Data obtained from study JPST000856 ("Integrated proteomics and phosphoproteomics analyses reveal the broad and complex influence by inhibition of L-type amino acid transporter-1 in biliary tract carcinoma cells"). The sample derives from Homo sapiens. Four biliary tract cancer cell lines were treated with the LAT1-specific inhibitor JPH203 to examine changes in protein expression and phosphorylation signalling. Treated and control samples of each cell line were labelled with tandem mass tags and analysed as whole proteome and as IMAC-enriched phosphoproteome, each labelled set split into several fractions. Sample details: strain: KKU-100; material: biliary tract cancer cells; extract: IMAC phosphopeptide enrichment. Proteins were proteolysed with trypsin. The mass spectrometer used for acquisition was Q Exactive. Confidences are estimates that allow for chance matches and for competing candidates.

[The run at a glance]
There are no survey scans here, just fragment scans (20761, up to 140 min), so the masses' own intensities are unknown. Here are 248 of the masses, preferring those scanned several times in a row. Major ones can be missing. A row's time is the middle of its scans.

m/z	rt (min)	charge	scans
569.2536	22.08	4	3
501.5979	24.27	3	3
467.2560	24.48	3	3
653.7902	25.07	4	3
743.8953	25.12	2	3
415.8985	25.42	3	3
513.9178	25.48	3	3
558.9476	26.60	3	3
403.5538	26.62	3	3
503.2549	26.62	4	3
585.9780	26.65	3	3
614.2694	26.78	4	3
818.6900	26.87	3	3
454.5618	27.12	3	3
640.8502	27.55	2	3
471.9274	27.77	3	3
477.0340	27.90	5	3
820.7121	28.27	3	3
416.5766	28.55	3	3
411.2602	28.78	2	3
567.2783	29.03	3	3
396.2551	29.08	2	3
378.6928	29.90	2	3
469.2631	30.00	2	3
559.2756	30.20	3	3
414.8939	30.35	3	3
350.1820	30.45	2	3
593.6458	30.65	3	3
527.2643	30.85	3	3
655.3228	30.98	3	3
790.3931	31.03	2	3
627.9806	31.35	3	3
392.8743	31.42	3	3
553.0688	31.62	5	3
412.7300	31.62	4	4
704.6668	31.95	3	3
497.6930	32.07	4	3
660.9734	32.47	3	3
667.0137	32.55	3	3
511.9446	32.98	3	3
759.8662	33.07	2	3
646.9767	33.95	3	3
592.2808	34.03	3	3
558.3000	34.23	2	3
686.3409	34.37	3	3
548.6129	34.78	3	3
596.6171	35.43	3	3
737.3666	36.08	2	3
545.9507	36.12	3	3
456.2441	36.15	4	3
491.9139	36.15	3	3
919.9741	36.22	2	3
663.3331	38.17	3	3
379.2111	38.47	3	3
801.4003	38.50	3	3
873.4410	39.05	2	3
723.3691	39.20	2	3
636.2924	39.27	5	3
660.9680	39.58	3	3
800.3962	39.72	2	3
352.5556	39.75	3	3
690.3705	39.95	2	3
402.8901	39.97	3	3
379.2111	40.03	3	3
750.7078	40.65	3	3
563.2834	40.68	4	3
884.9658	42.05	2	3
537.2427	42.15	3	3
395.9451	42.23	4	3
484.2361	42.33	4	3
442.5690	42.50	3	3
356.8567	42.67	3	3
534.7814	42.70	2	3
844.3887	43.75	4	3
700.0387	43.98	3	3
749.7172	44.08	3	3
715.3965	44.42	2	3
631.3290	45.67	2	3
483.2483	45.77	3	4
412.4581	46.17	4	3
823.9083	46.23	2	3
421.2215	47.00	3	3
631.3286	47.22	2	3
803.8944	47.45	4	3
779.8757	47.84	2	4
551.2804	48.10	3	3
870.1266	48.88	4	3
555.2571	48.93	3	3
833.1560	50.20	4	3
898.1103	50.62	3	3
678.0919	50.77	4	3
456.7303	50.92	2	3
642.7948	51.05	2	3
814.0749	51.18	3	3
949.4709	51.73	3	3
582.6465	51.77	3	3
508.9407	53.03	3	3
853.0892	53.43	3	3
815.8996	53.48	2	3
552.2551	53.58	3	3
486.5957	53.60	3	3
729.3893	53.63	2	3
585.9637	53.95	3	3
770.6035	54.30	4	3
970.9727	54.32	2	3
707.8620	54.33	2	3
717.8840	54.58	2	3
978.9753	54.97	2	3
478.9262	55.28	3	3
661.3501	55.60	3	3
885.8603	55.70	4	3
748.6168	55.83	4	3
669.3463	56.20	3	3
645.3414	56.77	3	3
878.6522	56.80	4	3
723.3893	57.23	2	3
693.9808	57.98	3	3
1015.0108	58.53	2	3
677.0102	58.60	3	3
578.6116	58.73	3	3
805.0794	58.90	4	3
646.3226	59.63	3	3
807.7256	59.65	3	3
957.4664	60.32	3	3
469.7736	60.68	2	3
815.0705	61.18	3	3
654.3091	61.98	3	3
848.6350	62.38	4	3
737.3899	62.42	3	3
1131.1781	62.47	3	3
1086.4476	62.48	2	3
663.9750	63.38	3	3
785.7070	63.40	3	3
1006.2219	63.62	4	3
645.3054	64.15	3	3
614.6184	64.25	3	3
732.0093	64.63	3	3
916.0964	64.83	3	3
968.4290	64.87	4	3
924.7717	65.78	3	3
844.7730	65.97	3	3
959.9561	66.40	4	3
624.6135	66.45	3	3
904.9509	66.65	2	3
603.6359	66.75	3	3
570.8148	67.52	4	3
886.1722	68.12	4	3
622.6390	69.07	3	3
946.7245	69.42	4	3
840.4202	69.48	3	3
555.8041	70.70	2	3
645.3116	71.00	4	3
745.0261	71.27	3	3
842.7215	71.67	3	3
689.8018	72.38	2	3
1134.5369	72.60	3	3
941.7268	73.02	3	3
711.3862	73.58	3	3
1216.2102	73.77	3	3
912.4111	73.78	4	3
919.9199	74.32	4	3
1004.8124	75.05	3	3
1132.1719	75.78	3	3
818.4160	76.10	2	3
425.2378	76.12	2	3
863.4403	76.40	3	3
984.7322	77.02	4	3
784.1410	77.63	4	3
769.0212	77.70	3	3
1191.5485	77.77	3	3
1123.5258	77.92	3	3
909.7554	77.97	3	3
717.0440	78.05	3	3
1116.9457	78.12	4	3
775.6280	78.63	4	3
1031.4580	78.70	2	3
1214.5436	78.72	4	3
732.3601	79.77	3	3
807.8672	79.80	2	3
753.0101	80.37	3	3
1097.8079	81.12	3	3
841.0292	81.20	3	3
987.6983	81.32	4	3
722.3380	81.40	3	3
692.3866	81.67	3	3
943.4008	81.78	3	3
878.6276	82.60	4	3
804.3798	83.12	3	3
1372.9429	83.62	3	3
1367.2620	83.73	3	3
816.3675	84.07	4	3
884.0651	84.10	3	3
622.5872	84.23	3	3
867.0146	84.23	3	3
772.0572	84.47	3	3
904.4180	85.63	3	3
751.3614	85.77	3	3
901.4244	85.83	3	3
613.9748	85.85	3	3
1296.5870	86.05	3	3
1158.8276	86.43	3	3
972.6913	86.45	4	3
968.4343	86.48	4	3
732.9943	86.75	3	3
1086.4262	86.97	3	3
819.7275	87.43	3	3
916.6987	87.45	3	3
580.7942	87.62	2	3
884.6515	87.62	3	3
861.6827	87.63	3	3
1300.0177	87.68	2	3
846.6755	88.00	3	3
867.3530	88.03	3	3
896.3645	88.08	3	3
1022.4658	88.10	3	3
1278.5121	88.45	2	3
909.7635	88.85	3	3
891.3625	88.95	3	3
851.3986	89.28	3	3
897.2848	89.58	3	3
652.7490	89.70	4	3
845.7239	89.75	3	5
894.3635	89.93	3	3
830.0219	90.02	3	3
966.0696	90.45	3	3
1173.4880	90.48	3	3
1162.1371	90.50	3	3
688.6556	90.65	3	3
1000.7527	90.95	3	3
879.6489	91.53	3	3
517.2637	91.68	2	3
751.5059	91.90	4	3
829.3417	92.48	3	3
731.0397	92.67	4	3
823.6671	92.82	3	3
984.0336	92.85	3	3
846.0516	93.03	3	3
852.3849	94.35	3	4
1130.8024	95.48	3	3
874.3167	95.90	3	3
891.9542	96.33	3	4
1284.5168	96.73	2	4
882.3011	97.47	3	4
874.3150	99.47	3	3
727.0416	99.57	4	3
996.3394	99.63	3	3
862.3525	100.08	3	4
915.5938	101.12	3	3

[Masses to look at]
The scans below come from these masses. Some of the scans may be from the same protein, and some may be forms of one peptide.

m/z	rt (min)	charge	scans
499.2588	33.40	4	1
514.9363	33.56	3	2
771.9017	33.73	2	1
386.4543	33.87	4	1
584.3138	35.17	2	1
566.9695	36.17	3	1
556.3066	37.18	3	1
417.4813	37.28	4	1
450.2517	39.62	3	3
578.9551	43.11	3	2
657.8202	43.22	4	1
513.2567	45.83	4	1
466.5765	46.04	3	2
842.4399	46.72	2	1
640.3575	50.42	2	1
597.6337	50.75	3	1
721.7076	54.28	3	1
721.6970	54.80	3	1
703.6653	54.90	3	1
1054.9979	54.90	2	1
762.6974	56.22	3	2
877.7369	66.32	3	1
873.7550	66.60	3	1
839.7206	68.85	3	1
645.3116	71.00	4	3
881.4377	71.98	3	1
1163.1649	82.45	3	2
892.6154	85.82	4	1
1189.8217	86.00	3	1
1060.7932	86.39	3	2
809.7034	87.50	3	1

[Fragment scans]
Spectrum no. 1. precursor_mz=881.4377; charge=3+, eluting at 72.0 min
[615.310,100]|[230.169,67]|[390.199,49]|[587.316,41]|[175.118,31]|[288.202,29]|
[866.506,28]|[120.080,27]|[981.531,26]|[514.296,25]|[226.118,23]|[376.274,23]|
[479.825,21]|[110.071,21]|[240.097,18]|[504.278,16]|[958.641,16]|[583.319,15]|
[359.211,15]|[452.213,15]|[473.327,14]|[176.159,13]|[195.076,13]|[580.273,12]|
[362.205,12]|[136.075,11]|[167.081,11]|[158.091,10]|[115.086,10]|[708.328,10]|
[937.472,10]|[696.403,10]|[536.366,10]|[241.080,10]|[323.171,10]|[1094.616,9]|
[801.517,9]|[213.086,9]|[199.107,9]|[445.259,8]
Ions assigned: 615.310 (b3), 230.169 (whole tag), 390.199 (b1), 587.316 (a3), 175.118 (y1), 288.202 (y2), 866.506 (y8-H3PO4), 981.531 (y9-H3PO4), 514.296 (y4), 226.118 (PQ internal), 583.319 (y5-H3PO4), 452.213 (PPQE internal), 580.273 (PPQEQ internal), 362.205 (a1), 158.091 (y1-NH3), 708.328 (PPQEQQ internal), 937.472 (b6), 696.403 (y6-H3PO4), 323.171 (PQP internal), 1094.616 (y10-H3PO4)
Candidates:
- [TMT6plex]-C[Carbamidomethyl]PQPPQEQQQLN[Deamidated]GLIS[Phospho]PELR - 0.90

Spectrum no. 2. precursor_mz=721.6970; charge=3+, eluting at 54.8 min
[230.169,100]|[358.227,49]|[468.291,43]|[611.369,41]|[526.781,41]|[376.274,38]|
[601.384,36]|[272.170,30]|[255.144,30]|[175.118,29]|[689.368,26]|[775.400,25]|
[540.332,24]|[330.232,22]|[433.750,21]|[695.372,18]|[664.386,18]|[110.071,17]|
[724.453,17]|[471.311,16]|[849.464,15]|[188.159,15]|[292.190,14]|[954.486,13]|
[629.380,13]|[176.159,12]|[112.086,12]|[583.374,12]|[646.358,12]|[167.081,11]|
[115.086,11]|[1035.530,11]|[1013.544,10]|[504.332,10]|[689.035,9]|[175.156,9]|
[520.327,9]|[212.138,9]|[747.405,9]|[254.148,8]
Ions assigned: 230.169 (whole tag), 358.227 (b1), 468.291 (y4), 611.369 (b4-H3PO4), 526.781 (y10++), 272.170 (y2), 255.144 (y2-NH3), 175.118 (y1), 540.332 (b3-H3PO4), 330.232 (a1), 433.750 (y8++), 664.386 (y6-NH3), 724.453 (b5-H3PO4), 471.311 (b2), 849.464 (y8-NH3), 112.086 (immonium R-NH3), 1035.530 (y10-NH3), 1013.544 (b8-H3PO4), 689.035 (p-H3PO4+++)
Candidates:
- [TMT6plex]-QLS[Phospho]ALSSDGEGQGRPVPR - 0.65
- [TMT6plex]-QLSALS[Phospho]SDGEGQGRPVPR - 0.20
- [TMT6plex]-QLSALSS[Phospho]DGEGQGRPVPR - 0.10

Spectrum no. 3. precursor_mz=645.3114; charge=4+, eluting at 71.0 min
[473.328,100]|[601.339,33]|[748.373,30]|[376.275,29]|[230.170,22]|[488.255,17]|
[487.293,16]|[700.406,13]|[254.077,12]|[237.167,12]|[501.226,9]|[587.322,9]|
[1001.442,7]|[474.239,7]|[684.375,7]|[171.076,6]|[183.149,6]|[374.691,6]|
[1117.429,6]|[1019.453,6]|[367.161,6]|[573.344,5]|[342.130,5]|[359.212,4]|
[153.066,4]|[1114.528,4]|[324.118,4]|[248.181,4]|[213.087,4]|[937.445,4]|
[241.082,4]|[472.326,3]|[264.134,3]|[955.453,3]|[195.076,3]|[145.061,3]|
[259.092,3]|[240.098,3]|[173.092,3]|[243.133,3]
Ions assigned: 473.328 (y2), 601.339 (b3), 748.373 (b4), 376.275 (y1), 230.170 (whole tag), 488.255 (b2), 237.167 (y2++), 684.375 (b4-CH4SO), 1117.429 (b7), 1019.453 (b7-H3PO4), 573.344 (a3), 359.212 (b1), 241.082 (EE-H2O internal), 145.061 (GS internal), 259.092 (EE internal), 173.092 (TA internal), 243.133 (EL internal)
Candidates:
- [TMT6plex]-EELM[Oxidation]S[Phospho]SDLEETAGSTSIPK[TMT6plex] - 0.40
- [TMT6plex]-EELM[Oxidation]SS[Phospho]DLEETAGSTSIPK[TMT6plex] - 0.35
- something unlisted - 0.25

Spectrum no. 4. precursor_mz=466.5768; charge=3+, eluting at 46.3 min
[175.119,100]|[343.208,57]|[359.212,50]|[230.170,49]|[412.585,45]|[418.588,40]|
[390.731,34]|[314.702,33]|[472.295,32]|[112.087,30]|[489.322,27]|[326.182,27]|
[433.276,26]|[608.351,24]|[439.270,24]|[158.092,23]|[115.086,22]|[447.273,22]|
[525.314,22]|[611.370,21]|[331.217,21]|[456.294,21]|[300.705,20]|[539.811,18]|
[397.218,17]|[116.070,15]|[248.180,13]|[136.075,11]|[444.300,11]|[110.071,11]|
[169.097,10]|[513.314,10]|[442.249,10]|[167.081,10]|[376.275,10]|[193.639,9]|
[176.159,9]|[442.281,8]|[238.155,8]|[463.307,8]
Ions assigned: 175.119 (y1), 343.208 (y3), 359.212 (b1), 230.170 (whole tag), 314.702 (b3++), 472.295 (b2), 112.087 (immonium R-NH3), 326.182 (y3-NH3), 158.092 (y1-NH3), 525.314 (y5-H3PO4), 611.370 (b3-NH3), 331.217 (a1), 456.294 (y4), 444.300 (a2), 169.097 (PA internal)
Candidates:
- [TMT6plex]-ELRM[Oxidation]S[Phospho]LPAR - 0.99

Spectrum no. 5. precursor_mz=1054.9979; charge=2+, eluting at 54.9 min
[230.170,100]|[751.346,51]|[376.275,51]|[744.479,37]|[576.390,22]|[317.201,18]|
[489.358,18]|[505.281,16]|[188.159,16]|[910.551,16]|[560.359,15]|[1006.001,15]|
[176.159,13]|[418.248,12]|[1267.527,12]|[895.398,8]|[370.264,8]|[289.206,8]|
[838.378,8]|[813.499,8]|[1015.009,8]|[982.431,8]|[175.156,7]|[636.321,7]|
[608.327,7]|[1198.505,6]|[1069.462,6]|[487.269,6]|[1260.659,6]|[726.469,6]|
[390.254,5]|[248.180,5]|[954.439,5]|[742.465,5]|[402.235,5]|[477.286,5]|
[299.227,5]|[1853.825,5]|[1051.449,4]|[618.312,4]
Ions assigned: 230.170 (whole tag), 751.346 (b5), 376.275 (y1), 744.479 (y5), 576.390 (y3), 317.201 (b1), 489.358 (y2), 505.281 (b3), 1006.001 (p-H3PO4++), 418.248 (b2), 1267.527 (b11-H3PO4), 895.398 (b7), 289.206 (a1), 838.378 (b6), 813.499 (y6-H3PO4), 982.431 (b8), 636.321 (b4), 608.327 (a4), 1198.505 (b10), 1069.462 (b9), 487.269 (b3-H2O), 1260.659 (y11-H3PO4), 726.469 (y5-H2O), 390.254 (a2), 954.439 (a8), 477.286 (a3), 1051.449 (b9-H2O), 618.312 (b4-H2O)
Candidates:
- [TMT6plex]-STSMDSGSSES[Phospho]PASLK[TMT6plex] - 0.99

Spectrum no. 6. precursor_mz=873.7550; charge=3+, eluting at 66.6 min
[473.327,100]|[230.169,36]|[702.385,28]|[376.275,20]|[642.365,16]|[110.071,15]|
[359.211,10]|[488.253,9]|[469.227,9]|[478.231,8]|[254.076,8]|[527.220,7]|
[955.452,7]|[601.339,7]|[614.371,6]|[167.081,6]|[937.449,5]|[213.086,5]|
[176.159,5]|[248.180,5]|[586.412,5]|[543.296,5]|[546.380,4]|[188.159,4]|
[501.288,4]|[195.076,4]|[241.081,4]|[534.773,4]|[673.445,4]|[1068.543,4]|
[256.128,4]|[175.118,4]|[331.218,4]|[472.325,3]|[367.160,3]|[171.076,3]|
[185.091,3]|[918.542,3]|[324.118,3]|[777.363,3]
Ions assigned: 473.327 (y2), 230.169 (whole tag), 376.275 (y1), 359.211 (b1), 488.253 (b2), 331.218 (a1)
Candidates:
- [TMT6plex]-EEEMPVEK[TMT6plex]DENY[Phospho]DPK[TMT6plex] - 0.45
- something unlisted - 0.55

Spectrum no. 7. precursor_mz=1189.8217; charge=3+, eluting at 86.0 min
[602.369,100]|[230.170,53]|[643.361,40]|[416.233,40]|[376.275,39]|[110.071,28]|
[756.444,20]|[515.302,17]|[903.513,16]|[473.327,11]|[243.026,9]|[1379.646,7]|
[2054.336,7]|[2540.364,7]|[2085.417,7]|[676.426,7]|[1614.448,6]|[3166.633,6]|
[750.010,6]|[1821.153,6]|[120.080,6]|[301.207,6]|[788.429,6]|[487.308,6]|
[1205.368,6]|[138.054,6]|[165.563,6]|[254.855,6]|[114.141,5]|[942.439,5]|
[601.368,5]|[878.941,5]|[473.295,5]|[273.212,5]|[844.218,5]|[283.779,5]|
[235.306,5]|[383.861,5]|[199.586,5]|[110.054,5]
Ions assigned: 602.369 (y3), 230.170 (whole tag), 643.361 (b4), 416.233 (b2), 376.275 (y1), 110.071 (immonium H), 756.444 (b5), 515.302 (b3), 903.513 (b6), 120.080 (immonium F), 301.207 (b1), 788.429 (y5), 487.308 (a3), 273.212 (a1)
Candidates:
- [TMT6plex]-ADVQLFMDDDS[Phospho]YSHHS[Phospho]GLEY[Phospho]ADPEK[TMT6plex] - 0.15
- [TMT6plex]-ADVQLFMDDDS[Phospho]YS[Phospho]HHS[Phospho]GLEYADPEK[TMT6plex] - 0.15
- [TMT6plex]-ADVQLFMDDDSYS[Phospho]HHS[Phospho]GLEY[Phospho]ADPEK[TMT6plex] - 0.15
- [TMT6plex]-ADVQLFMDDDS[Phospho]YS[Phospho]HHSGLEY[Phospho]ADPEK[TMT6plex] - 0.10
- something unlisted - 0.45

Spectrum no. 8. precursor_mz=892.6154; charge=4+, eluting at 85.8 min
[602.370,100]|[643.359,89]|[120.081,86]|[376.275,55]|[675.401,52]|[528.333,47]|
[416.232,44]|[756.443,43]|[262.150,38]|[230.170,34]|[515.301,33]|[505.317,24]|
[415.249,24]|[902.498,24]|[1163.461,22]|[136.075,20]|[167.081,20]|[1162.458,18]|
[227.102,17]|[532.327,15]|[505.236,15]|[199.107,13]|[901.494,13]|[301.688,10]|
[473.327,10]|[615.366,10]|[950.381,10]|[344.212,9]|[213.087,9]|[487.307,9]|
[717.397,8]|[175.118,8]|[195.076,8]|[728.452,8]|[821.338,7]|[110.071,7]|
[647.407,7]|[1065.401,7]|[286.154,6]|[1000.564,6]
Ions assigned: 602.370 (y3), 643.359 (b4), 120.081 (immonium F), 376.275 (y1), 416.232 (b2), 756.443 (b5), 230.170 (whole tag), 515.301 (b3), 505.317 (y2), 136.075 (immonium Y), 227.102 (PE internal), 199.107 (PE-CO internal), 301.688 (y3++), 615.366 (a4), 213.087 (DP internal), 487.307 (a3), 717.397 (y4), 728.452 (a5), 110.071 (immonium H)
Candidates:
- [TMT6plex]-ADVQLFMDDDS[Phospho]YSHHS[Phospho]GLEY[Phospho]ADPEK[TMT6plex] - 0.15
- [TMT6plex]-ADVQLFMDDDSYS[Phospho]HHS[Phospho]GLEY[Phospho]ADPEK[TMT6plex] - 0.15
- [TMT6plex]-ADVQLFMDDDS[Phospho]YS[Phospho]HHSGLEY[Phospho]ADPEK[TMT6plex] - 0.10
- [TMT6plex]-ADVQLFMDDDS[Phospho]YS[Phospho]HHS[Phospho]GLEYADPEK[TMT6plex] - 0.10
- something unlisted - 0.50

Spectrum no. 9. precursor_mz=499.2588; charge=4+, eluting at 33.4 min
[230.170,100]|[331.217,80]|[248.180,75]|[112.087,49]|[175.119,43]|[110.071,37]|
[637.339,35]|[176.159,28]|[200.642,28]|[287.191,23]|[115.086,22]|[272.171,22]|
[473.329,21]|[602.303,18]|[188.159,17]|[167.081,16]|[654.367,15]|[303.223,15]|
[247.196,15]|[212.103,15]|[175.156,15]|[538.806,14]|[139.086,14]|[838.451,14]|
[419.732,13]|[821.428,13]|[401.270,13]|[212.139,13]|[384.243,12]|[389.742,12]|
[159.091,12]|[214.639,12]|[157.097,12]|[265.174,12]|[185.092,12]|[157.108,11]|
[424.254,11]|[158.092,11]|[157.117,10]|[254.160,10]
Ions assigned: 230.170 (whole tag), 331.217 (b1), 112.087 (immonium R-NH3), 175.119 (y1), 637.339 (y5-NH3), 272.171 (y2), 654.367 (y5), 303.223 (a1), 838.451 (y7), 419.732 (y7++), 821.428 (y7-NH3), 389.742 (b5++), 214.639 (y3++), 157.108 (y1-H2O), 424.254 (b6-H3PO4++), 158.092 (y1-NH3), 254.160 (y2-H2O)
Candidates:
- [TMT6plex]-TPPPRS[Phospho]PNPSPERPR - 0.98

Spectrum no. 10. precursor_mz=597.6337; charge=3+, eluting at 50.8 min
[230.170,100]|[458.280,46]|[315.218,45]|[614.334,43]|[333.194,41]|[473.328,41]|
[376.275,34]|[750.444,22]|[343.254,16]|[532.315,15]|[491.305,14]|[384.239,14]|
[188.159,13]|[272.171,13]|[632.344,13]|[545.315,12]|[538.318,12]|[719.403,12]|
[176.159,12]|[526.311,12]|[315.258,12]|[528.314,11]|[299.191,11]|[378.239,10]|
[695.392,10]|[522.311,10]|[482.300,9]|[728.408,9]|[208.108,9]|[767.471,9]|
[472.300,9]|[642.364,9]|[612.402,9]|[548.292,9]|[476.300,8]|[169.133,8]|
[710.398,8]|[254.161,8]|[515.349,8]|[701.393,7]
Ions assigned: 230.170 (whole tag), 458.280 (b2), 315.218 (y3++), 614.334 (b4-H3PO4), 376.275 (y1), 343.254 (b1), 491.305 (y7-H3PO4++), 545.315 (b3), 315.258 (a1), 612.402 (y3-NH3), 515.349 (y2-NH3)
Candidates:
- [TMT6plex]-LDSS[Phospho]PVSS[Phospho]PRK[TMT6plex] - 0.65
- [TMT6plex]-LDSSPVS[Phospho]S[Phospho]PRK[TMT6plex] - 0.20
- [TMT6plex]-LDSS[Phospho]PVS[Phospho]SPRK[TMT6plex] - 0.10

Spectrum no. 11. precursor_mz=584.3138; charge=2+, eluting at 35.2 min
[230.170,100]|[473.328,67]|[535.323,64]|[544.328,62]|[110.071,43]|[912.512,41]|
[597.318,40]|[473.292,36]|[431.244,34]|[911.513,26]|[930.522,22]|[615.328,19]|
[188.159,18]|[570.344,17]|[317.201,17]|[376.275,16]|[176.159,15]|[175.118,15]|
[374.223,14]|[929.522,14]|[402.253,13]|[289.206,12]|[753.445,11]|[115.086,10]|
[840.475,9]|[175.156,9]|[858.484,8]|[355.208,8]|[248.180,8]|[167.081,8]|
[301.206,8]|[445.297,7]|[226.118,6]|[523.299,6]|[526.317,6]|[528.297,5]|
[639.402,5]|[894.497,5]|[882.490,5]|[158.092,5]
Ions assigned: 230.170 (whole tag), 473.328 (y2), 535.323 (p-H3PO4++), 597.318 (b5-H3PO4), 431.244 (b3), 317.201 (b1), 376.275 (y1), 374.223 (b2), 289.206 (a1), 753.445 (y6-H3PO4), 528.297 (b4), 639.402 (y4-H3PO4)
Candidates:
- [TMT6plex]-SGGPS[Phospho]PK[TMT6plex] - 0.99

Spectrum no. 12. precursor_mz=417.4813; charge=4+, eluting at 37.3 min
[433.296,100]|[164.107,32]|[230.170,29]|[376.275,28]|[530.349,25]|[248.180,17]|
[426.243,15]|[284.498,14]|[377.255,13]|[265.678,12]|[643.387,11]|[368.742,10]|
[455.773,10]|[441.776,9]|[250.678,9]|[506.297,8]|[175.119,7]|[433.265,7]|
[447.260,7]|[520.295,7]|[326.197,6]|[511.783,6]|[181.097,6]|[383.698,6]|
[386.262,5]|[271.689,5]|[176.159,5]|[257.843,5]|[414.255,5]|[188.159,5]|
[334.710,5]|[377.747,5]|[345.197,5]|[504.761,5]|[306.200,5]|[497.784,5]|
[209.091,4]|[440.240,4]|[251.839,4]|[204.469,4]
Ions assigned: 433.296 (y2), 230.170 (whole tag), 376.275 (y1), 530.349 (y3), 265.678 (y3++), 455.773 (b6-H3PO4++), 520.295 (b7-H3PO4++), 383.698 (b4++), 271.689 (b2++), 334.710 (b4-H3PO4++), 504.761 (b6++), 306.200 (b3-H3PO4++), 440.240 (b5++)
Candidates:
- [TMT6plex]-RRS[Phospho]GLEEPGK[TMT6plex] - 0.99

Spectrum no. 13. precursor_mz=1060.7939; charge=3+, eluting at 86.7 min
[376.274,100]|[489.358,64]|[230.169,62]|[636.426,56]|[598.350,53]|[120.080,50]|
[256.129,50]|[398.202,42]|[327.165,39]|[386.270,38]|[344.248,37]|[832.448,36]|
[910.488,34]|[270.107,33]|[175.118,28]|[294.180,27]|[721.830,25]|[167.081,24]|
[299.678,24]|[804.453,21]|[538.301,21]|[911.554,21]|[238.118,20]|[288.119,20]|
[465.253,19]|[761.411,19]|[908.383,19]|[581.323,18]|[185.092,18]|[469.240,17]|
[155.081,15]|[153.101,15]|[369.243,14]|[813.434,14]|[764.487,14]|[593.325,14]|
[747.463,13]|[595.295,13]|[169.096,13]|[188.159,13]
Ions assigned: 376.274 (y1), 489.358 (y2), 230.169 (whole tag), 636.426 (y3), 598.350 (b3), 120.080 (immonium F), 386.270 (b1), 832.448 (b5), 299.678 (b3++), 804.453 (a5), 911.554 (y5), 465.253 (b6++), 761.411 (b4), 581.323 (b3-NH3), 764.487 (y4), 747.463 (y4-NH3), 595.295 (b8++), 169.096 (AP internal)
Candidates:
- [TMT6plex]-RPDYAPMES[Phospho]S[Phospho]DEEDEEFQFIK[TMT6plex] - 0.99

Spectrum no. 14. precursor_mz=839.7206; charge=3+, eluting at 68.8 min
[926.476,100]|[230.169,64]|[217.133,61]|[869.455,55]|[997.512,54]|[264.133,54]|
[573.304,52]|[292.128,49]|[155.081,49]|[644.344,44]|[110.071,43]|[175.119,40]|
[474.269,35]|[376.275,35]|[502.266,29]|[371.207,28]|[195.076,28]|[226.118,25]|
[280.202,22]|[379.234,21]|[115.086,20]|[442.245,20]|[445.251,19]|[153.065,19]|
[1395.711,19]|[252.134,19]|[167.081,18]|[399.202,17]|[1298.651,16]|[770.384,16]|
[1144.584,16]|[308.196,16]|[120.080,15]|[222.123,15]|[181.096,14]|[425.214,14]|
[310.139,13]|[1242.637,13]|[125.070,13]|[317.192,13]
Ions assigned: 926.476 (y9), 869.455 (y8), 997.512 (y10), 573.304 (y5), 644.344 (y6), 175.119 (y1), 226.118 (APG internal), 379.234 (PPLA internal), 445.251 (y4), 1395.711 (y14), 252.134 (PGP internal), 399.202 (PGPF internal), 1298.651 (y13), 1144.584 (y11), 308.196 (PPL internal), 120.080 (immonium F), 425.214 (PQAQ internal), 310.139 (b3-H3PO4), 317.192 (y3)
Candidates:
- [Acetyl]-ST[Phospho]PPLAASGM[Oxidation]APGPFAGPQAQQAAR - 0.65
- [Acetyl]-S[Phospho]TPPLAASGM[Oxidation]APGPFAGPQAQQAAR - 0.15
- [Acetyl]-STPPLAAS[Phospho]GM[Oxidation]APGPFAGPQAQQAAR - 0.15

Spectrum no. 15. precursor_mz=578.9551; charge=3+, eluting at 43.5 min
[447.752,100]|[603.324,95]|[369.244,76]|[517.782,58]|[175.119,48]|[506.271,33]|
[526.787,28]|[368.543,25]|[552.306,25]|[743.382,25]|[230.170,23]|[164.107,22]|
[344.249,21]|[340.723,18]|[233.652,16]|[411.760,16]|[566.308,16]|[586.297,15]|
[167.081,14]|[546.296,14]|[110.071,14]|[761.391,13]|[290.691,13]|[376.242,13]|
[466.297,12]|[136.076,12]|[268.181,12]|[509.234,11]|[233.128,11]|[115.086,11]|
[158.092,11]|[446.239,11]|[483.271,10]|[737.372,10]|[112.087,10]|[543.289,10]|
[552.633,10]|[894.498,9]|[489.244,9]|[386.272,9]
Ions assigned: 447.752 (b6++), 603.324 (y5), 517.782 (b8-H3PO4++), 175.119 (y1), 506.271 (y4), 743.382 (y7-H3PO4), 230.170 (whole tag), 233.652 (b2-NH3++), 566.308 (b9-H3PO4++), 586.297 (y5-NH3), 546.296 (p-H3PO4+++), 290.691 (b3++), 466.297 (b2-NH3), 136.076 (immonium Y), 509.234 (PPQAD internal), 158.092 (y1-NH3), 483.271 (b7++), 112.087 (immonium R-NH3), 894.498 (b6), 489.244 (y4-NH3), 386.272 (b1)
Candidates:
- [TMT6plex]-RPPQADAS[Phospho]PPYAR - 0.99

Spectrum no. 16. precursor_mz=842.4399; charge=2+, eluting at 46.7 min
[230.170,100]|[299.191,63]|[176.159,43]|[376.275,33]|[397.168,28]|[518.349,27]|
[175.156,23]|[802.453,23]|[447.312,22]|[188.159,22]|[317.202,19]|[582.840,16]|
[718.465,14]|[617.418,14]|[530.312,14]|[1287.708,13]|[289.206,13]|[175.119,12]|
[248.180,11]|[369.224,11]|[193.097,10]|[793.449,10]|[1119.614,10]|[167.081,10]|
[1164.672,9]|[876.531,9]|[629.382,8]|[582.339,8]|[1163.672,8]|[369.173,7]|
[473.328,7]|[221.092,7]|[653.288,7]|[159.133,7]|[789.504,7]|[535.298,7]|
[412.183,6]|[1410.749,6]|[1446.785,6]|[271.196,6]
Ions assigned: 230.170 (whole tag), 376.275 (y1), 397.168 (b1), 518.349 (y3), 447.312 (y2), 718.465 (y5), 617.418 (y4), 1287.708 (y12), 793.449 (p-H3PO4++), 1119.614 (y10), 876.531 (y7), 369.173 (a1), 789.504 (y6), 412.183 (PAGGE internal)
Candidates:
- [TMT6plex]-S[Phospho]PAGGESATVAAK[TMT6plex] - 0.99

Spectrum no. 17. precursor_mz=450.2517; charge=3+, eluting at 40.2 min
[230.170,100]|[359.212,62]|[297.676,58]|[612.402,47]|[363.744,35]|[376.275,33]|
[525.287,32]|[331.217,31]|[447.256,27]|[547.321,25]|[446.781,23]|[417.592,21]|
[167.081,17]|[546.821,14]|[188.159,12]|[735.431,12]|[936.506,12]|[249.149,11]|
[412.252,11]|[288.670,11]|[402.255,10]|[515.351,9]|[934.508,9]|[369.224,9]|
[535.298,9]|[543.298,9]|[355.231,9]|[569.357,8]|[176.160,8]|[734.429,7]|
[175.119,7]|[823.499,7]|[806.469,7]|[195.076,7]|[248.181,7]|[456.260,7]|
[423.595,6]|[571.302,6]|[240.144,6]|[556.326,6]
Ions assigned: 230.170 (whole tag), 359.212 (b1), 612.402 (y3-NH3), 363.744 (y4++), 376.275 (y1), 525.287 (b3-H3PO4), 331.217 (a1), 446.781 (y6-H3PO4++), 417.592 (p-H3PO4+++), 515.351 (y2-NH3), 355.231 (y4-NH3++), 456.260 (b2)
Candidates:
- [TMT6plex]-EPS[Phospho]PPRK[TMT6plex] - 0.99

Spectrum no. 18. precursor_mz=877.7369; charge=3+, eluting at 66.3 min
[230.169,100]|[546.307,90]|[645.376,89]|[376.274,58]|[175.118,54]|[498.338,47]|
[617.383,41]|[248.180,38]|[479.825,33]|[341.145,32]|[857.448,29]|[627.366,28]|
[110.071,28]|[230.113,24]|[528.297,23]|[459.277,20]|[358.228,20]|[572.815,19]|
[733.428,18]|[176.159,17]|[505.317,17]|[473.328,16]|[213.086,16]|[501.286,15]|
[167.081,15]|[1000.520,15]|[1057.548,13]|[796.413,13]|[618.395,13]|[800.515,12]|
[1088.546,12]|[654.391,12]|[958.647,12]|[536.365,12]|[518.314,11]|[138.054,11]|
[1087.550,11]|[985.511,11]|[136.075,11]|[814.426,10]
Ions assigned: 230.169 (whole tag), 546.307 (b3), 645.376 (b4), 175.118 (y1), 498.338 (y4), 617.383 (a4), 341.145 (PDQ internal), 857.448 (b6), 627.366 (b4-H2O), 528.297 (b3-H2O), 459.277 (b2), 358.228 (b1), 213.086 (PD internal), 1000.520 (y9-H3PO4), 1088.546 (y10-H3PO4 isotope), 654.391 (y6-H3PO4), 518.314 (a3), 1087.550 (y10-H3PO4), 985.511 (b7), 814.426 (y7-H3PO4)
Candidates:
- [TMT6plex]-QTSVPDQMDNTSSVC[Carbamidomethyl]SS[Phospho]PLIR - 0.85
- [TMT6plex]-QTSVPDQMDNTSSVC[Carbamidomethyl]S[Phospho]SPLIR - 0.10

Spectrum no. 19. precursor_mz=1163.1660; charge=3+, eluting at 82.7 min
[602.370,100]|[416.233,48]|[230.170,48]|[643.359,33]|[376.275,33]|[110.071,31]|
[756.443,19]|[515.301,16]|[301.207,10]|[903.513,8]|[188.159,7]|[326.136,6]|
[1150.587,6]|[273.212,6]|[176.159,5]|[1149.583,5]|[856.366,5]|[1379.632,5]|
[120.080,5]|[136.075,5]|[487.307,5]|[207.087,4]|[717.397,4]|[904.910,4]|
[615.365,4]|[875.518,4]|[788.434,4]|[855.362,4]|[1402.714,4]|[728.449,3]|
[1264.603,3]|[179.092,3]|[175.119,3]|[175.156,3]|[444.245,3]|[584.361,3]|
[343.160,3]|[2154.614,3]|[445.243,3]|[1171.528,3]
Ions assigned: 602.370 (y3), 416.233 (b2), 230.170 (whole tag), 643.359 (b4), 376.275 (y1), 110.071 (immonium H), 756.443 (b5), 515.301 (b3), 301.207 (b1), 903.513 (b6), 1150.587 (b8 isotope), 273.212 (a1), 1149.583 (b8), 1379.632 (b10), 120.080 (immonium F), 136.075 (immonium Y), 487.307 (a3), 717.397 (y4), 615.365 (a4), 875.518 (a6), 788.434 (y5), 728.449 (a5), 1264.603 (b9), 584.361 (y3-H2O), 343.160 (DVQ internal)
Candidates:
- [TMT6plex]-ADVQLFMDDDSY[Phospho]SHHS[Phospho]GLEYADPEK[TMT6plex] - 0.15
- [TMT6plex]-ADVQLFMDDDSYS[Phospho]HHS[Phospho]GLEYADPEK[TMT6plex] - 0.15
- [TMT6plex]-ADVQLFMDDDS[Phospho]YSHHS[Phospho]GLEYADPEK[TMT6plex] - 0.15
- [TMT6plex]-ADVQLFMDDDSYSHHS[Phospho]GLEY[Phospho]ADPEK[TMT6plex] - 0.10
- something unlisted - 0.45

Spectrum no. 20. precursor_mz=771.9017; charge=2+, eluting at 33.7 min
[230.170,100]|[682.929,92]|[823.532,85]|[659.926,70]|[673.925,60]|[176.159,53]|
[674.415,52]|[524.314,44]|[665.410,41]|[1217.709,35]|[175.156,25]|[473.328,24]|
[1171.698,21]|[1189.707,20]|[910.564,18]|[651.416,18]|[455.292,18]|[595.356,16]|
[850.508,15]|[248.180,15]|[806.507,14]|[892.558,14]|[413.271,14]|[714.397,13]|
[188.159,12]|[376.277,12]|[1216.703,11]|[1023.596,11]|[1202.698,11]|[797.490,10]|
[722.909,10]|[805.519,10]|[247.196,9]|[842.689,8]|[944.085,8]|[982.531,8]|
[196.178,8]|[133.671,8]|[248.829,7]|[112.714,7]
Ions assigned: 230.170 (whole tag), 823.532 (y5), 473.328 (y2), 455.292 (b2-H3PO4), 806.507 (y5-NH3), 892.558 (y6-H3PO4), 376.277 (y1), 722.909 (p-H3PO4++)
Candidates:
- [TMT6plex]-S[Phospho]RS[Phospho]PPRPK[TMT6plex] - 0.99

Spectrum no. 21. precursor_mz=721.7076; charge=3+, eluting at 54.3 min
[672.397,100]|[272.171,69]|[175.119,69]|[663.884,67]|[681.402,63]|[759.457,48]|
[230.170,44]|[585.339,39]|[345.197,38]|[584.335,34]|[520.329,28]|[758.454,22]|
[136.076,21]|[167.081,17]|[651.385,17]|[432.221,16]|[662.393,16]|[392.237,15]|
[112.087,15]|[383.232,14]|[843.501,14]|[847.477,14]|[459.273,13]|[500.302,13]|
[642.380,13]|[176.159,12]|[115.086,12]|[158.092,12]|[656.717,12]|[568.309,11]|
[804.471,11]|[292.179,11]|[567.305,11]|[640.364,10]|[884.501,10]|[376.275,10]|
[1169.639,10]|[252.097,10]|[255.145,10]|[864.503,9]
Ions assigned: 272.171 (y2), 175.119 (y1), 230.170 (whole tag), 432.221 (b5-H3PO4++), 112.087 (immonium R-NH3), 847.477 (y7-NH3), 459.273 (y8-H2O++), 158.092 (y1-NH3), 292.179 (b3-H3PO4++), 255.145 (y2-NH3), 864.503 (y7)
Candidates:
- [TMT6plex]-QRS[Phospho]LS[Phospho]PVAAPPLREPR - 0.90

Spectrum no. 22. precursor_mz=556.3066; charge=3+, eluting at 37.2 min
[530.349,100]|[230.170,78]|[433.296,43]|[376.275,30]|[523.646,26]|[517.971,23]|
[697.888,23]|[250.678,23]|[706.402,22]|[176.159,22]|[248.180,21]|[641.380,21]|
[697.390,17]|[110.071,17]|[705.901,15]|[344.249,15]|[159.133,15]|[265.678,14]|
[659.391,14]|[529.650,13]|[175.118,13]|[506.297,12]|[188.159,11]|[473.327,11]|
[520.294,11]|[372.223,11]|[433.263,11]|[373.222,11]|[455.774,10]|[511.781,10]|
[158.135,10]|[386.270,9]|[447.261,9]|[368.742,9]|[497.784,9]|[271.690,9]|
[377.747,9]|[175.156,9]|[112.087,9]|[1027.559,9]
Same neutral mass as scan 12, in a different charge state and at about the same time. Recurring here: that scan's b2++, y1, y2, y3 and y3++.
Ions assigned: 530.349 (y3), 230.170 (whole tag), 433.296 (y2), 376.275 (y1), 523.646 (p-H3PO4+++), 641.380 (y4-H2O), 265.678 (y3++), 659.391 (y4), 520.294 (b7-H3PO4++), 455.774 (b6-H3PO4++), 386.270 (b1), 271.690 (b2++), 112.087 (immonium R-NH3), 1027.559 (y8-H3PO4)
Candidates:
- [TMT6plex]-RRS[Phospho]GLEEPGK[TMT6plex] - 0.99

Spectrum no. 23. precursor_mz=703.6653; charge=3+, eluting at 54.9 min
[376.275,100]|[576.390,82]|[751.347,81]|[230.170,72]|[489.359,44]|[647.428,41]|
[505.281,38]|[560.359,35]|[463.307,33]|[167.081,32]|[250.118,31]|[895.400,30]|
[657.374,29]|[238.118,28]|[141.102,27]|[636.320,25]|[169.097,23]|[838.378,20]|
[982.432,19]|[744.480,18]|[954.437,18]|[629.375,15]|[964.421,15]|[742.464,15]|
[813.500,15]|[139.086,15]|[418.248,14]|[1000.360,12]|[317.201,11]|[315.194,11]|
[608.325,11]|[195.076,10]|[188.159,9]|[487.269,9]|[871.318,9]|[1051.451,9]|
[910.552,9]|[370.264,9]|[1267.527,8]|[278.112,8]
The same neutral mass as scan 5, at another charge and at about the same time. Shared peaks include that scan's b5, b6, b7, b8, y1, y2, y3 and y5.
Ions assigned: 376.275 (y1), 576.390 (y3), 751.347 (b5), 230.170 (whole tag), 489.359 (y2), 647.428 (y4), 505.281 (b3), 895.400 (b7), 141.102 (PA-CO internal), 636.320 (b4), 169.097 (PA internal), 838.378 (b6), 982.432 (b8), 744.480 (y5), 954.437 (a8), 964.421 (b8-H2O), 813.500 (y6-H3PO4), 418.248 (b2), 317.201 (b1), 608.325 (a4), 487.269 (b3-H2O), 1051.451 (b9-H2O), 1267.527 (b11-H3PO4)
Candidates:
- [TMT6plex]-STSMDSGSSES[Phospho]PASLK[TMT6plex] - 0.95

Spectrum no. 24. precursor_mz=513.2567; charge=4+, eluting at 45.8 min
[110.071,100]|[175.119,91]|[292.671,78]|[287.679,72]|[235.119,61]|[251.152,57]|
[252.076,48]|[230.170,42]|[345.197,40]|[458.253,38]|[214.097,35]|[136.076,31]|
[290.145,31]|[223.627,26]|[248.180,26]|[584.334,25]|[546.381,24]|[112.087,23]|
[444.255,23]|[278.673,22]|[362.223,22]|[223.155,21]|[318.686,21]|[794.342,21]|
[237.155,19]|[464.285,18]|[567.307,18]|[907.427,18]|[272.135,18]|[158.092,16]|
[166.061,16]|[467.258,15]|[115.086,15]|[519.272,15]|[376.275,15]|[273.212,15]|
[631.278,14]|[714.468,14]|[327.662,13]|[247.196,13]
Ions assigned: 110.071 (immonium H), 175.119 (y1), 292.671 (b3-H3PO4++), 235.119 (PH internal), 251.152 (b2++), 230.170 (whole tag), 345.197 (b1), 458.253 (b6-H3PO4++), 136.076 (immonium Y), 290.145 (y2), 223.627 (y3++), 584.334 (b3-H3PO4), 112.087 (immonium R-NH3), 794.342 (y6-NH3), 907.427 (y7-NH3), 272.135 (y2-H2O), 158.092 (y1-NH3), 519.272 (y8++), 631.278 (y5-NH3)
Candidates:
- [TMT6plex]-DRT[Phospho]PPHLLYSDRDR - 0.99

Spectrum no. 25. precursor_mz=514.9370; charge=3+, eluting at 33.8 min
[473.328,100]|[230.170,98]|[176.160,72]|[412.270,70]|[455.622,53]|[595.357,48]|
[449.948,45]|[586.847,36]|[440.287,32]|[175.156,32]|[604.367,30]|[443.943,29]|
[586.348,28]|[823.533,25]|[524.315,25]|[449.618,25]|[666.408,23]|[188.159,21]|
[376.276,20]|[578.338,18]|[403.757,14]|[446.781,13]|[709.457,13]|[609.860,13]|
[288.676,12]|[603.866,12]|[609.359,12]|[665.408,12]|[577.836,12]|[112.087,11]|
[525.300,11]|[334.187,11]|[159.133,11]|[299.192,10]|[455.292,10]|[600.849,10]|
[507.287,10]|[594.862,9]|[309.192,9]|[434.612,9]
The same neutral mass as scan 20, at another charge and at about the same time. Shared peaks include scan 20's y1, y2 and y5.
Ions assigned: 473.328 (y2), 230.170 (whole tag), 412.270 (y5++), 823.533 (y5), 376.276 (y1), 403.757 (y5-NH3++), 446.781 (y6-H3PO4++), 709.457 (y4-NH3), 112.087 (immonium R-NH3), 455.292 (b2-H3PO4)
Candidates:
- [TMT6plex]-S[Phospho]RS[Phospho]PPRPK[TMT6plex] - 0.99

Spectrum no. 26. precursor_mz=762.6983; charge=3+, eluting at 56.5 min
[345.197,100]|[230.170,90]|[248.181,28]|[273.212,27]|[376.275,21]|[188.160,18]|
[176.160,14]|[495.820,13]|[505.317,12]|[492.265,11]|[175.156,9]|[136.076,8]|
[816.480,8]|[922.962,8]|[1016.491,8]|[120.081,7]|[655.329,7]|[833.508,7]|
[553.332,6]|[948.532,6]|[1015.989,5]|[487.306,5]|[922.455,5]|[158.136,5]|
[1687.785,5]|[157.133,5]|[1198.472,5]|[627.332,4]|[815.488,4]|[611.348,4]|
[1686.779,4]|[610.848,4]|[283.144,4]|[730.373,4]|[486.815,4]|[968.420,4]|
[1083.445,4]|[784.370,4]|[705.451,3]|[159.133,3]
Ions assigned: 345.197 (b1), 230.170 (whole tag), 376.275 (y1), 495.820 (y4++), 505.317 (y2), 492.265 (b2), 136.076 (immonium Y), 120.081 (immonium F), 553.332 (y5++), 487.306 (y2-H2O), 611.348 (y6++ isotope), 610.848 (y6++), 486.815 (y4-H2O++)
Candidates:
- [TMT6plex]-N[Deamidated]FY[Phospho]ESDDDQK[TMT6plex]EK[TMT6plex] - 0.85
- something unlisted - 0.15

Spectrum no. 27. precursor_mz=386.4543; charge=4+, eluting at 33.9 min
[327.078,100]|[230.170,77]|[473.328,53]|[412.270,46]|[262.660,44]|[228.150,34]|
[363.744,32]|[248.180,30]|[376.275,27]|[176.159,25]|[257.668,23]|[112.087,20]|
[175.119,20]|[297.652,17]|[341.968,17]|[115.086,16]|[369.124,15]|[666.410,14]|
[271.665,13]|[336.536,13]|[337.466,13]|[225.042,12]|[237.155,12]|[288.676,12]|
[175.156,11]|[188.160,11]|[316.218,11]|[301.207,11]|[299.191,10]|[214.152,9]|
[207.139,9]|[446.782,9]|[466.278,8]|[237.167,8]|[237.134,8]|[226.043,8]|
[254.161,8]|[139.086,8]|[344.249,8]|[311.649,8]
Same neutral mass as scan 25, in a different charge state and at about the same time. Shared peaks include scan 25's y1, y2 and y5++.
Ions assigned: 230.170 (whole tag), 473.328 (y2), 412.270 (y5++), 228.150 (b2-H3PO4++), 363.744 (y4++), 376.275 (y1), 112.087 (immonium R-NH3), 446.782 (y6-H3PO4++), 237.167 (y2++), 311.649 (b3-H3PO4++)
Candidates:
- [TMT6plex]-S[Phospho]RS[Phospho]PPRPK[TMT6plex] - 0.99

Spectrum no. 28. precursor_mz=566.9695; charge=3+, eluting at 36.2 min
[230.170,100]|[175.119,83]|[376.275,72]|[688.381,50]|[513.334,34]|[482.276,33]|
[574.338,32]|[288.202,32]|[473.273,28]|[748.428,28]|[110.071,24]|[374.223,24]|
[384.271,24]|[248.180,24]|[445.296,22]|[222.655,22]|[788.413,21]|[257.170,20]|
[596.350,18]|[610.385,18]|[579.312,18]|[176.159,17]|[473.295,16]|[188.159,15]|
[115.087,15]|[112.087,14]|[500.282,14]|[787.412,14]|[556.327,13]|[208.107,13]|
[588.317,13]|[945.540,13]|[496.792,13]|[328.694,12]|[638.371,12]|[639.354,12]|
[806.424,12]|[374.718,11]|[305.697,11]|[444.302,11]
Ions assigned: 230.170 (whole tag), 175.119 (y1), 482.276 (PDLR internal), 473.273 (b5-H3PO4++), 222.655 (y3++), 579.312 (b7-H3PO4++), 112.087 (immonium R-NH3), 945.540 (b5-H3PO4), 328.694 (y5++), 638.371 (y5-H2O), 639.354 (y5-NH3), 444.302 (y3)
Candidates:
- [TMT6plex]-S[Phospho]K[TMT6plex]SSDPDLRR - 0.35
- [TMT6plex]-SK[TMT6plex]SS[Phospho]DPDLRR - 0.25
- [TMT6plex]-SK[TMT6plex]S[Phospho]SDPDLRR - 0.25

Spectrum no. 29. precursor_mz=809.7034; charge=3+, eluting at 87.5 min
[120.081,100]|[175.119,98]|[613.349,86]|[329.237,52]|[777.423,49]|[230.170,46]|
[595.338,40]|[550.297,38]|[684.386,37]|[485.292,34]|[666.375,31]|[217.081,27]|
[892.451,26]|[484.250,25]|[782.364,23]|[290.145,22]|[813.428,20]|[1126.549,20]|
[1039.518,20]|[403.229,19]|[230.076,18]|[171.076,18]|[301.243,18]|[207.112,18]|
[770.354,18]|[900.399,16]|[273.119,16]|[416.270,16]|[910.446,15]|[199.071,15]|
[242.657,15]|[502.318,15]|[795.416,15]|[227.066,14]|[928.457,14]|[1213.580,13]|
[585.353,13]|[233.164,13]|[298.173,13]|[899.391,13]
Ions assigned: 120.081 (immonium F), 175.119 (y1), 613.349 (b4-H3PO4), 329.237 (b1), 777.423 (y6), 230.170 (whole tag), 550.297 (y4), 684.386 (b5-H3PO4), 485.292 (b3-H3PO4), 217.081 (DT internal), 892.451 (y7), 782.364 (b5), 290.145 (y2), 813.428 (b6-H3PO4), 1126.549 (y9), 1039.518 (y8), 403.229 (y3), 230.076 (DN internal), 301.243 (a1), 273.119 (y2-NH3), 416.270 (b2), 199.071 (DT-H2O internal), 928.457 (b7-H3PO4), 1213.580 (y10)
Candidates:
- [TMT6plex]-VSS[Phospho]QAEDTSSSFDNLFIDR - 0.98

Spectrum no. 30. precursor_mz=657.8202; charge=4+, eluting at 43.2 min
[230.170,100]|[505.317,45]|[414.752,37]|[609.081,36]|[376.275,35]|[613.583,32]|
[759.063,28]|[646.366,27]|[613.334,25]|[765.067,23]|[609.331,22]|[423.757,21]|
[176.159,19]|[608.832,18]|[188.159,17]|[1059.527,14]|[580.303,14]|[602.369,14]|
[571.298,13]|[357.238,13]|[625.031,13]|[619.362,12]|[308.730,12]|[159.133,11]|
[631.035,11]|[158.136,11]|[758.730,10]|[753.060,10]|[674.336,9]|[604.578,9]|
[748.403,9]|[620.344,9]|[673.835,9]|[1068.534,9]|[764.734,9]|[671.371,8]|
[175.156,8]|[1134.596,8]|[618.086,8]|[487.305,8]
Ions assigned: 230.170 (whole tag), 505.317 (y2), 414.752 (b4-H3PO4++), 376.275 (y1), 646.366 (y7++), 357.238 (b3-H3PO4++), 619.362 (y3), 748.403 (y4), 487.305 (y2-H2O)
Candidates:
- [TMT6plex]-GK[TMT6plex]S[Phospho]DS[Phospho]EDGEK[TMT6plex]ENEK[TMT6plex] - 0.99

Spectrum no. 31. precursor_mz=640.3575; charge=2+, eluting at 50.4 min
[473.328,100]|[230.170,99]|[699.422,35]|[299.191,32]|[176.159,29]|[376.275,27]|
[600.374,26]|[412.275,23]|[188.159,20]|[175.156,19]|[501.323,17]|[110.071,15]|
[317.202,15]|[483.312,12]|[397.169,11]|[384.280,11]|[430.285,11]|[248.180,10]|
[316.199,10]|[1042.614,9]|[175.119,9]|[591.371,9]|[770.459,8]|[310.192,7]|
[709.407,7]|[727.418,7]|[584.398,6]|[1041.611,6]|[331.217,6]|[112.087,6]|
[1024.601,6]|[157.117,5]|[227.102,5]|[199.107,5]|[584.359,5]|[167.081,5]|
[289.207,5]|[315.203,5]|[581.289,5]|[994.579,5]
Ions assigned: 473.328 (y2), 230.170 (whole tag), 699.422 (y4), 376.275 (y1), 412.275 (b2-H3PO4), 483.312 (b3-H3PO4), 397.169 (b1), 591.371 (p-H3PO4++), 770.459 (y5), 709.407 (b5-H3PO4), 584.359 (y3-H2O), 581.289 (b3)
Candidates:
- [TMT6plex]-S[Phospho]LAPEPK[TMT6plex] - 0.99

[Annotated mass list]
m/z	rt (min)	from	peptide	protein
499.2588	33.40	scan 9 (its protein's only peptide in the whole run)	[TMT6plex]-TPPPRS[Phospho]PNPSPERPR	CEP89 (rests on one peptide)
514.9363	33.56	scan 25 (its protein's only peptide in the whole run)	[TMT6plex]-S[Phospho]RS[Phospho]PPRPK[TMT6plex]	CACTIN (rests on one peptide)
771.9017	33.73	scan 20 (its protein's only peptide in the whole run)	[TMT6plex]-S[Phospho]RS[Phospho]PPRPK[TMT6plex]	CACTIN (rests on one peptide)
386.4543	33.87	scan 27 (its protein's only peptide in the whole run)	[TMT6plex]-S[Phospho]RS[Phospho]PPRPK[TMT6plex]	CACTIN (rests on one peptide)
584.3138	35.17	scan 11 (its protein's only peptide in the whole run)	[TMT6plex]-SGGPS[Phospho]PK[TMT6plex]	RBMXL1 (rests on one peptide)
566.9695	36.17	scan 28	[TMT6plex]-S[Phospho]K[TMT6plex]SSDPDLRR (site uncertain)	ZFC3H1
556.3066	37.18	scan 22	[TMT6plex]-RRS[Phospho]GLEEPGK[TMT6plex]	PPFIA3
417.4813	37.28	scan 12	[TMT6plex]-RRS[Phospho]GLEEPGK[TMT6plex]	PPFIA3
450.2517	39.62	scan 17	[TMT6plex]-EPS[Phospho]PPRK[TMT6plex]	ZFC3H1
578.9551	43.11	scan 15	[TMT6plex]-RPPQADAS[Phospho]PPYAR	ZNF219
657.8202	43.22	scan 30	[TMT6plex]-GK[TMT6plex]S[Phospho]DS[Phospho]EDGEK[TMT6plex]ENEK[TMT6plex]	AP3B1
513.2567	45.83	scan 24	[TMT6plex]-DRT[Phospho]PPHLLYSDRDR	RBM15B
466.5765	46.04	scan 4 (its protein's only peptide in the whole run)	[TMT6plex]-ELRM[Oxidation]S[Phospho]LPAR	SHROOM1 (rests on one peptide)
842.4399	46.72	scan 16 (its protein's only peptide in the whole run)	[TMT6plex]-S[Phospho]PAGGESATVAAK[TMT6plex]	NAA30 (rests on one peptide)
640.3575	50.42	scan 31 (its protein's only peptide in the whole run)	[TMT6plex]-S[Phospho]LAPEPK[TMT6plex]	FHOD1 (rests on one peptide)
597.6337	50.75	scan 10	[TMT6plex]-LDSS[Phospho]PVSS[Phospho]PRK[TMT6plex] (site uncertain)	ZFC3H1
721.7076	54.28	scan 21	[TMT6plex]-QRS[Phospho]LS[Phospho]PVAAPPLREPR	RBM15B
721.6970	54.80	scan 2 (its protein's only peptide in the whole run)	[TMT6plex]-QLS[Phospho]ALSSDGEGQGRPVPR (site uncertain)	ABCC3 (rests on one peptide)
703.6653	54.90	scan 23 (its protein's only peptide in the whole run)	[TMT6plex]-STSMDSGSSES[Phospho]PASLK[TMT6plex]	ITSN1 (rests on one peptide)
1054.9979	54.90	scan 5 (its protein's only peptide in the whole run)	[TMT6plex]-STSMDSGSSES[Phospho]PASLK[TMT6plex]	ITSN1 (rests on one peptide)
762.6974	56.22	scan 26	[TMT6plex]-N[Deamidated]FY[Phospho]ESDDDQK[TMT6plex]EK[TMT6plex]	AP3B1
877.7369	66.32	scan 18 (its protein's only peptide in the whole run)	[TMT6plex]-QTSVPDQMDNTSSVC[Carbamidomethyl]SS[Phospho]PLIR (site uncertain)	SNX16 (rests on one peptide)
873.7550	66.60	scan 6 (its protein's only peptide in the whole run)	[TMT6plex]-EEEMPVEK[TMT6plex]DENY[Phospho]DPK[TMT6plex] (only a guess)	ZBTB24, if the peptide is right (rests on one peptide)
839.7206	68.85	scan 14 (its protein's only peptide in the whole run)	[Acetyl]-ST[Phospho]PPLAASGM[Oxidation]APGPFAGPQAQQAAR (site uncertain)	MED30 (rests on one peptide)
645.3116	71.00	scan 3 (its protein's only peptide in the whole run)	[TMT6plex]-EELM[Oxidation]S[Phospho]SDLEETAGSTSIPK[TMT6plex] (only a guess)	NOP56, if the peptide is right (rests on one peptide)
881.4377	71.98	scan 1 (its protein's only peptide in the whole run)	[TMT6plex]-C[Carbamidomethyl]PQPPQEQQQLN[Deamidated]GLIS[Phospho]PELR	NAA30 (rests on one peptide)
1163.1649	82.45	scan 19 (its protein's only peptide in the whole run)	[TMT6plex]-ADVQLFMDDDSY[Phospho]SHHS[Phospho]GLEYADPEK[TMT6plex] (only a guess)	CAV2, if the peptide is right (rests on one peptide)
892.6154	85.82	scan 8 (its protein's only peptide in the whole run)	[TMT6plex]-ADVQLFMDDDS[Phospho]YSHHS[Phospho]GLEY[Phospho]ADPEK[TMT6plex] (only a guess)	CAV2, if the peptide is right (rests on one peptide)
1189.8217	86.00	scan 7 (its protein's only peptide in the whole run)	[TMT6plex]-ADVQLFMDDDS[Phospho]YSHHS[Phospho]GLEY[Phospho]ADPEK[TMT6plex] (only a guess)	CAV2, if the peptide is right (rests on one peptide)
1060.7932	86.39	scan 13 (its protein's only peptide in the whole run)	[TMT6plex]-RPDYAPMES[Phospho]S[Phospho]DEEDEEFQFIK[TMT6plex]	MFAP1 (rests on one peptide)
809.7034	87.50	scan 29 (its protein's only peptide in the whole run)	[TMT6plex]-VSS[Phospho]QAEDTSSSFDNLFIDR	POLR2M (rests on one peptide)

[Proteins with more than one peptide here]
- Scans 1 and 16: 2 peptides of N-alpha-acetyltransferase 30 (NAA30, Q147X3). These scans cover residues 55-67 and 74-93 of its 362 residues.
- Scans 10, 17 and 28: 3 peptides of Zinc finger C3H1 domain-containing protein (ZFC3H1, O60293). These scans cover residues 192-198, 500-509 and 946-956 of its 1989 residues.
- Scans 21 and 24: 2 peptides of Putative RNA-binding protein 15B (RBM15B, Q8NDT2). These scans cover residues 263-278 and 530-543 of its 890 residues.
- Scans 26 and 30: 2 peptides of AP-3 complex subunit beta-1 (AP3B1, O00203). These scans cover residues 272-283 and 748-761 of its 1094 residues.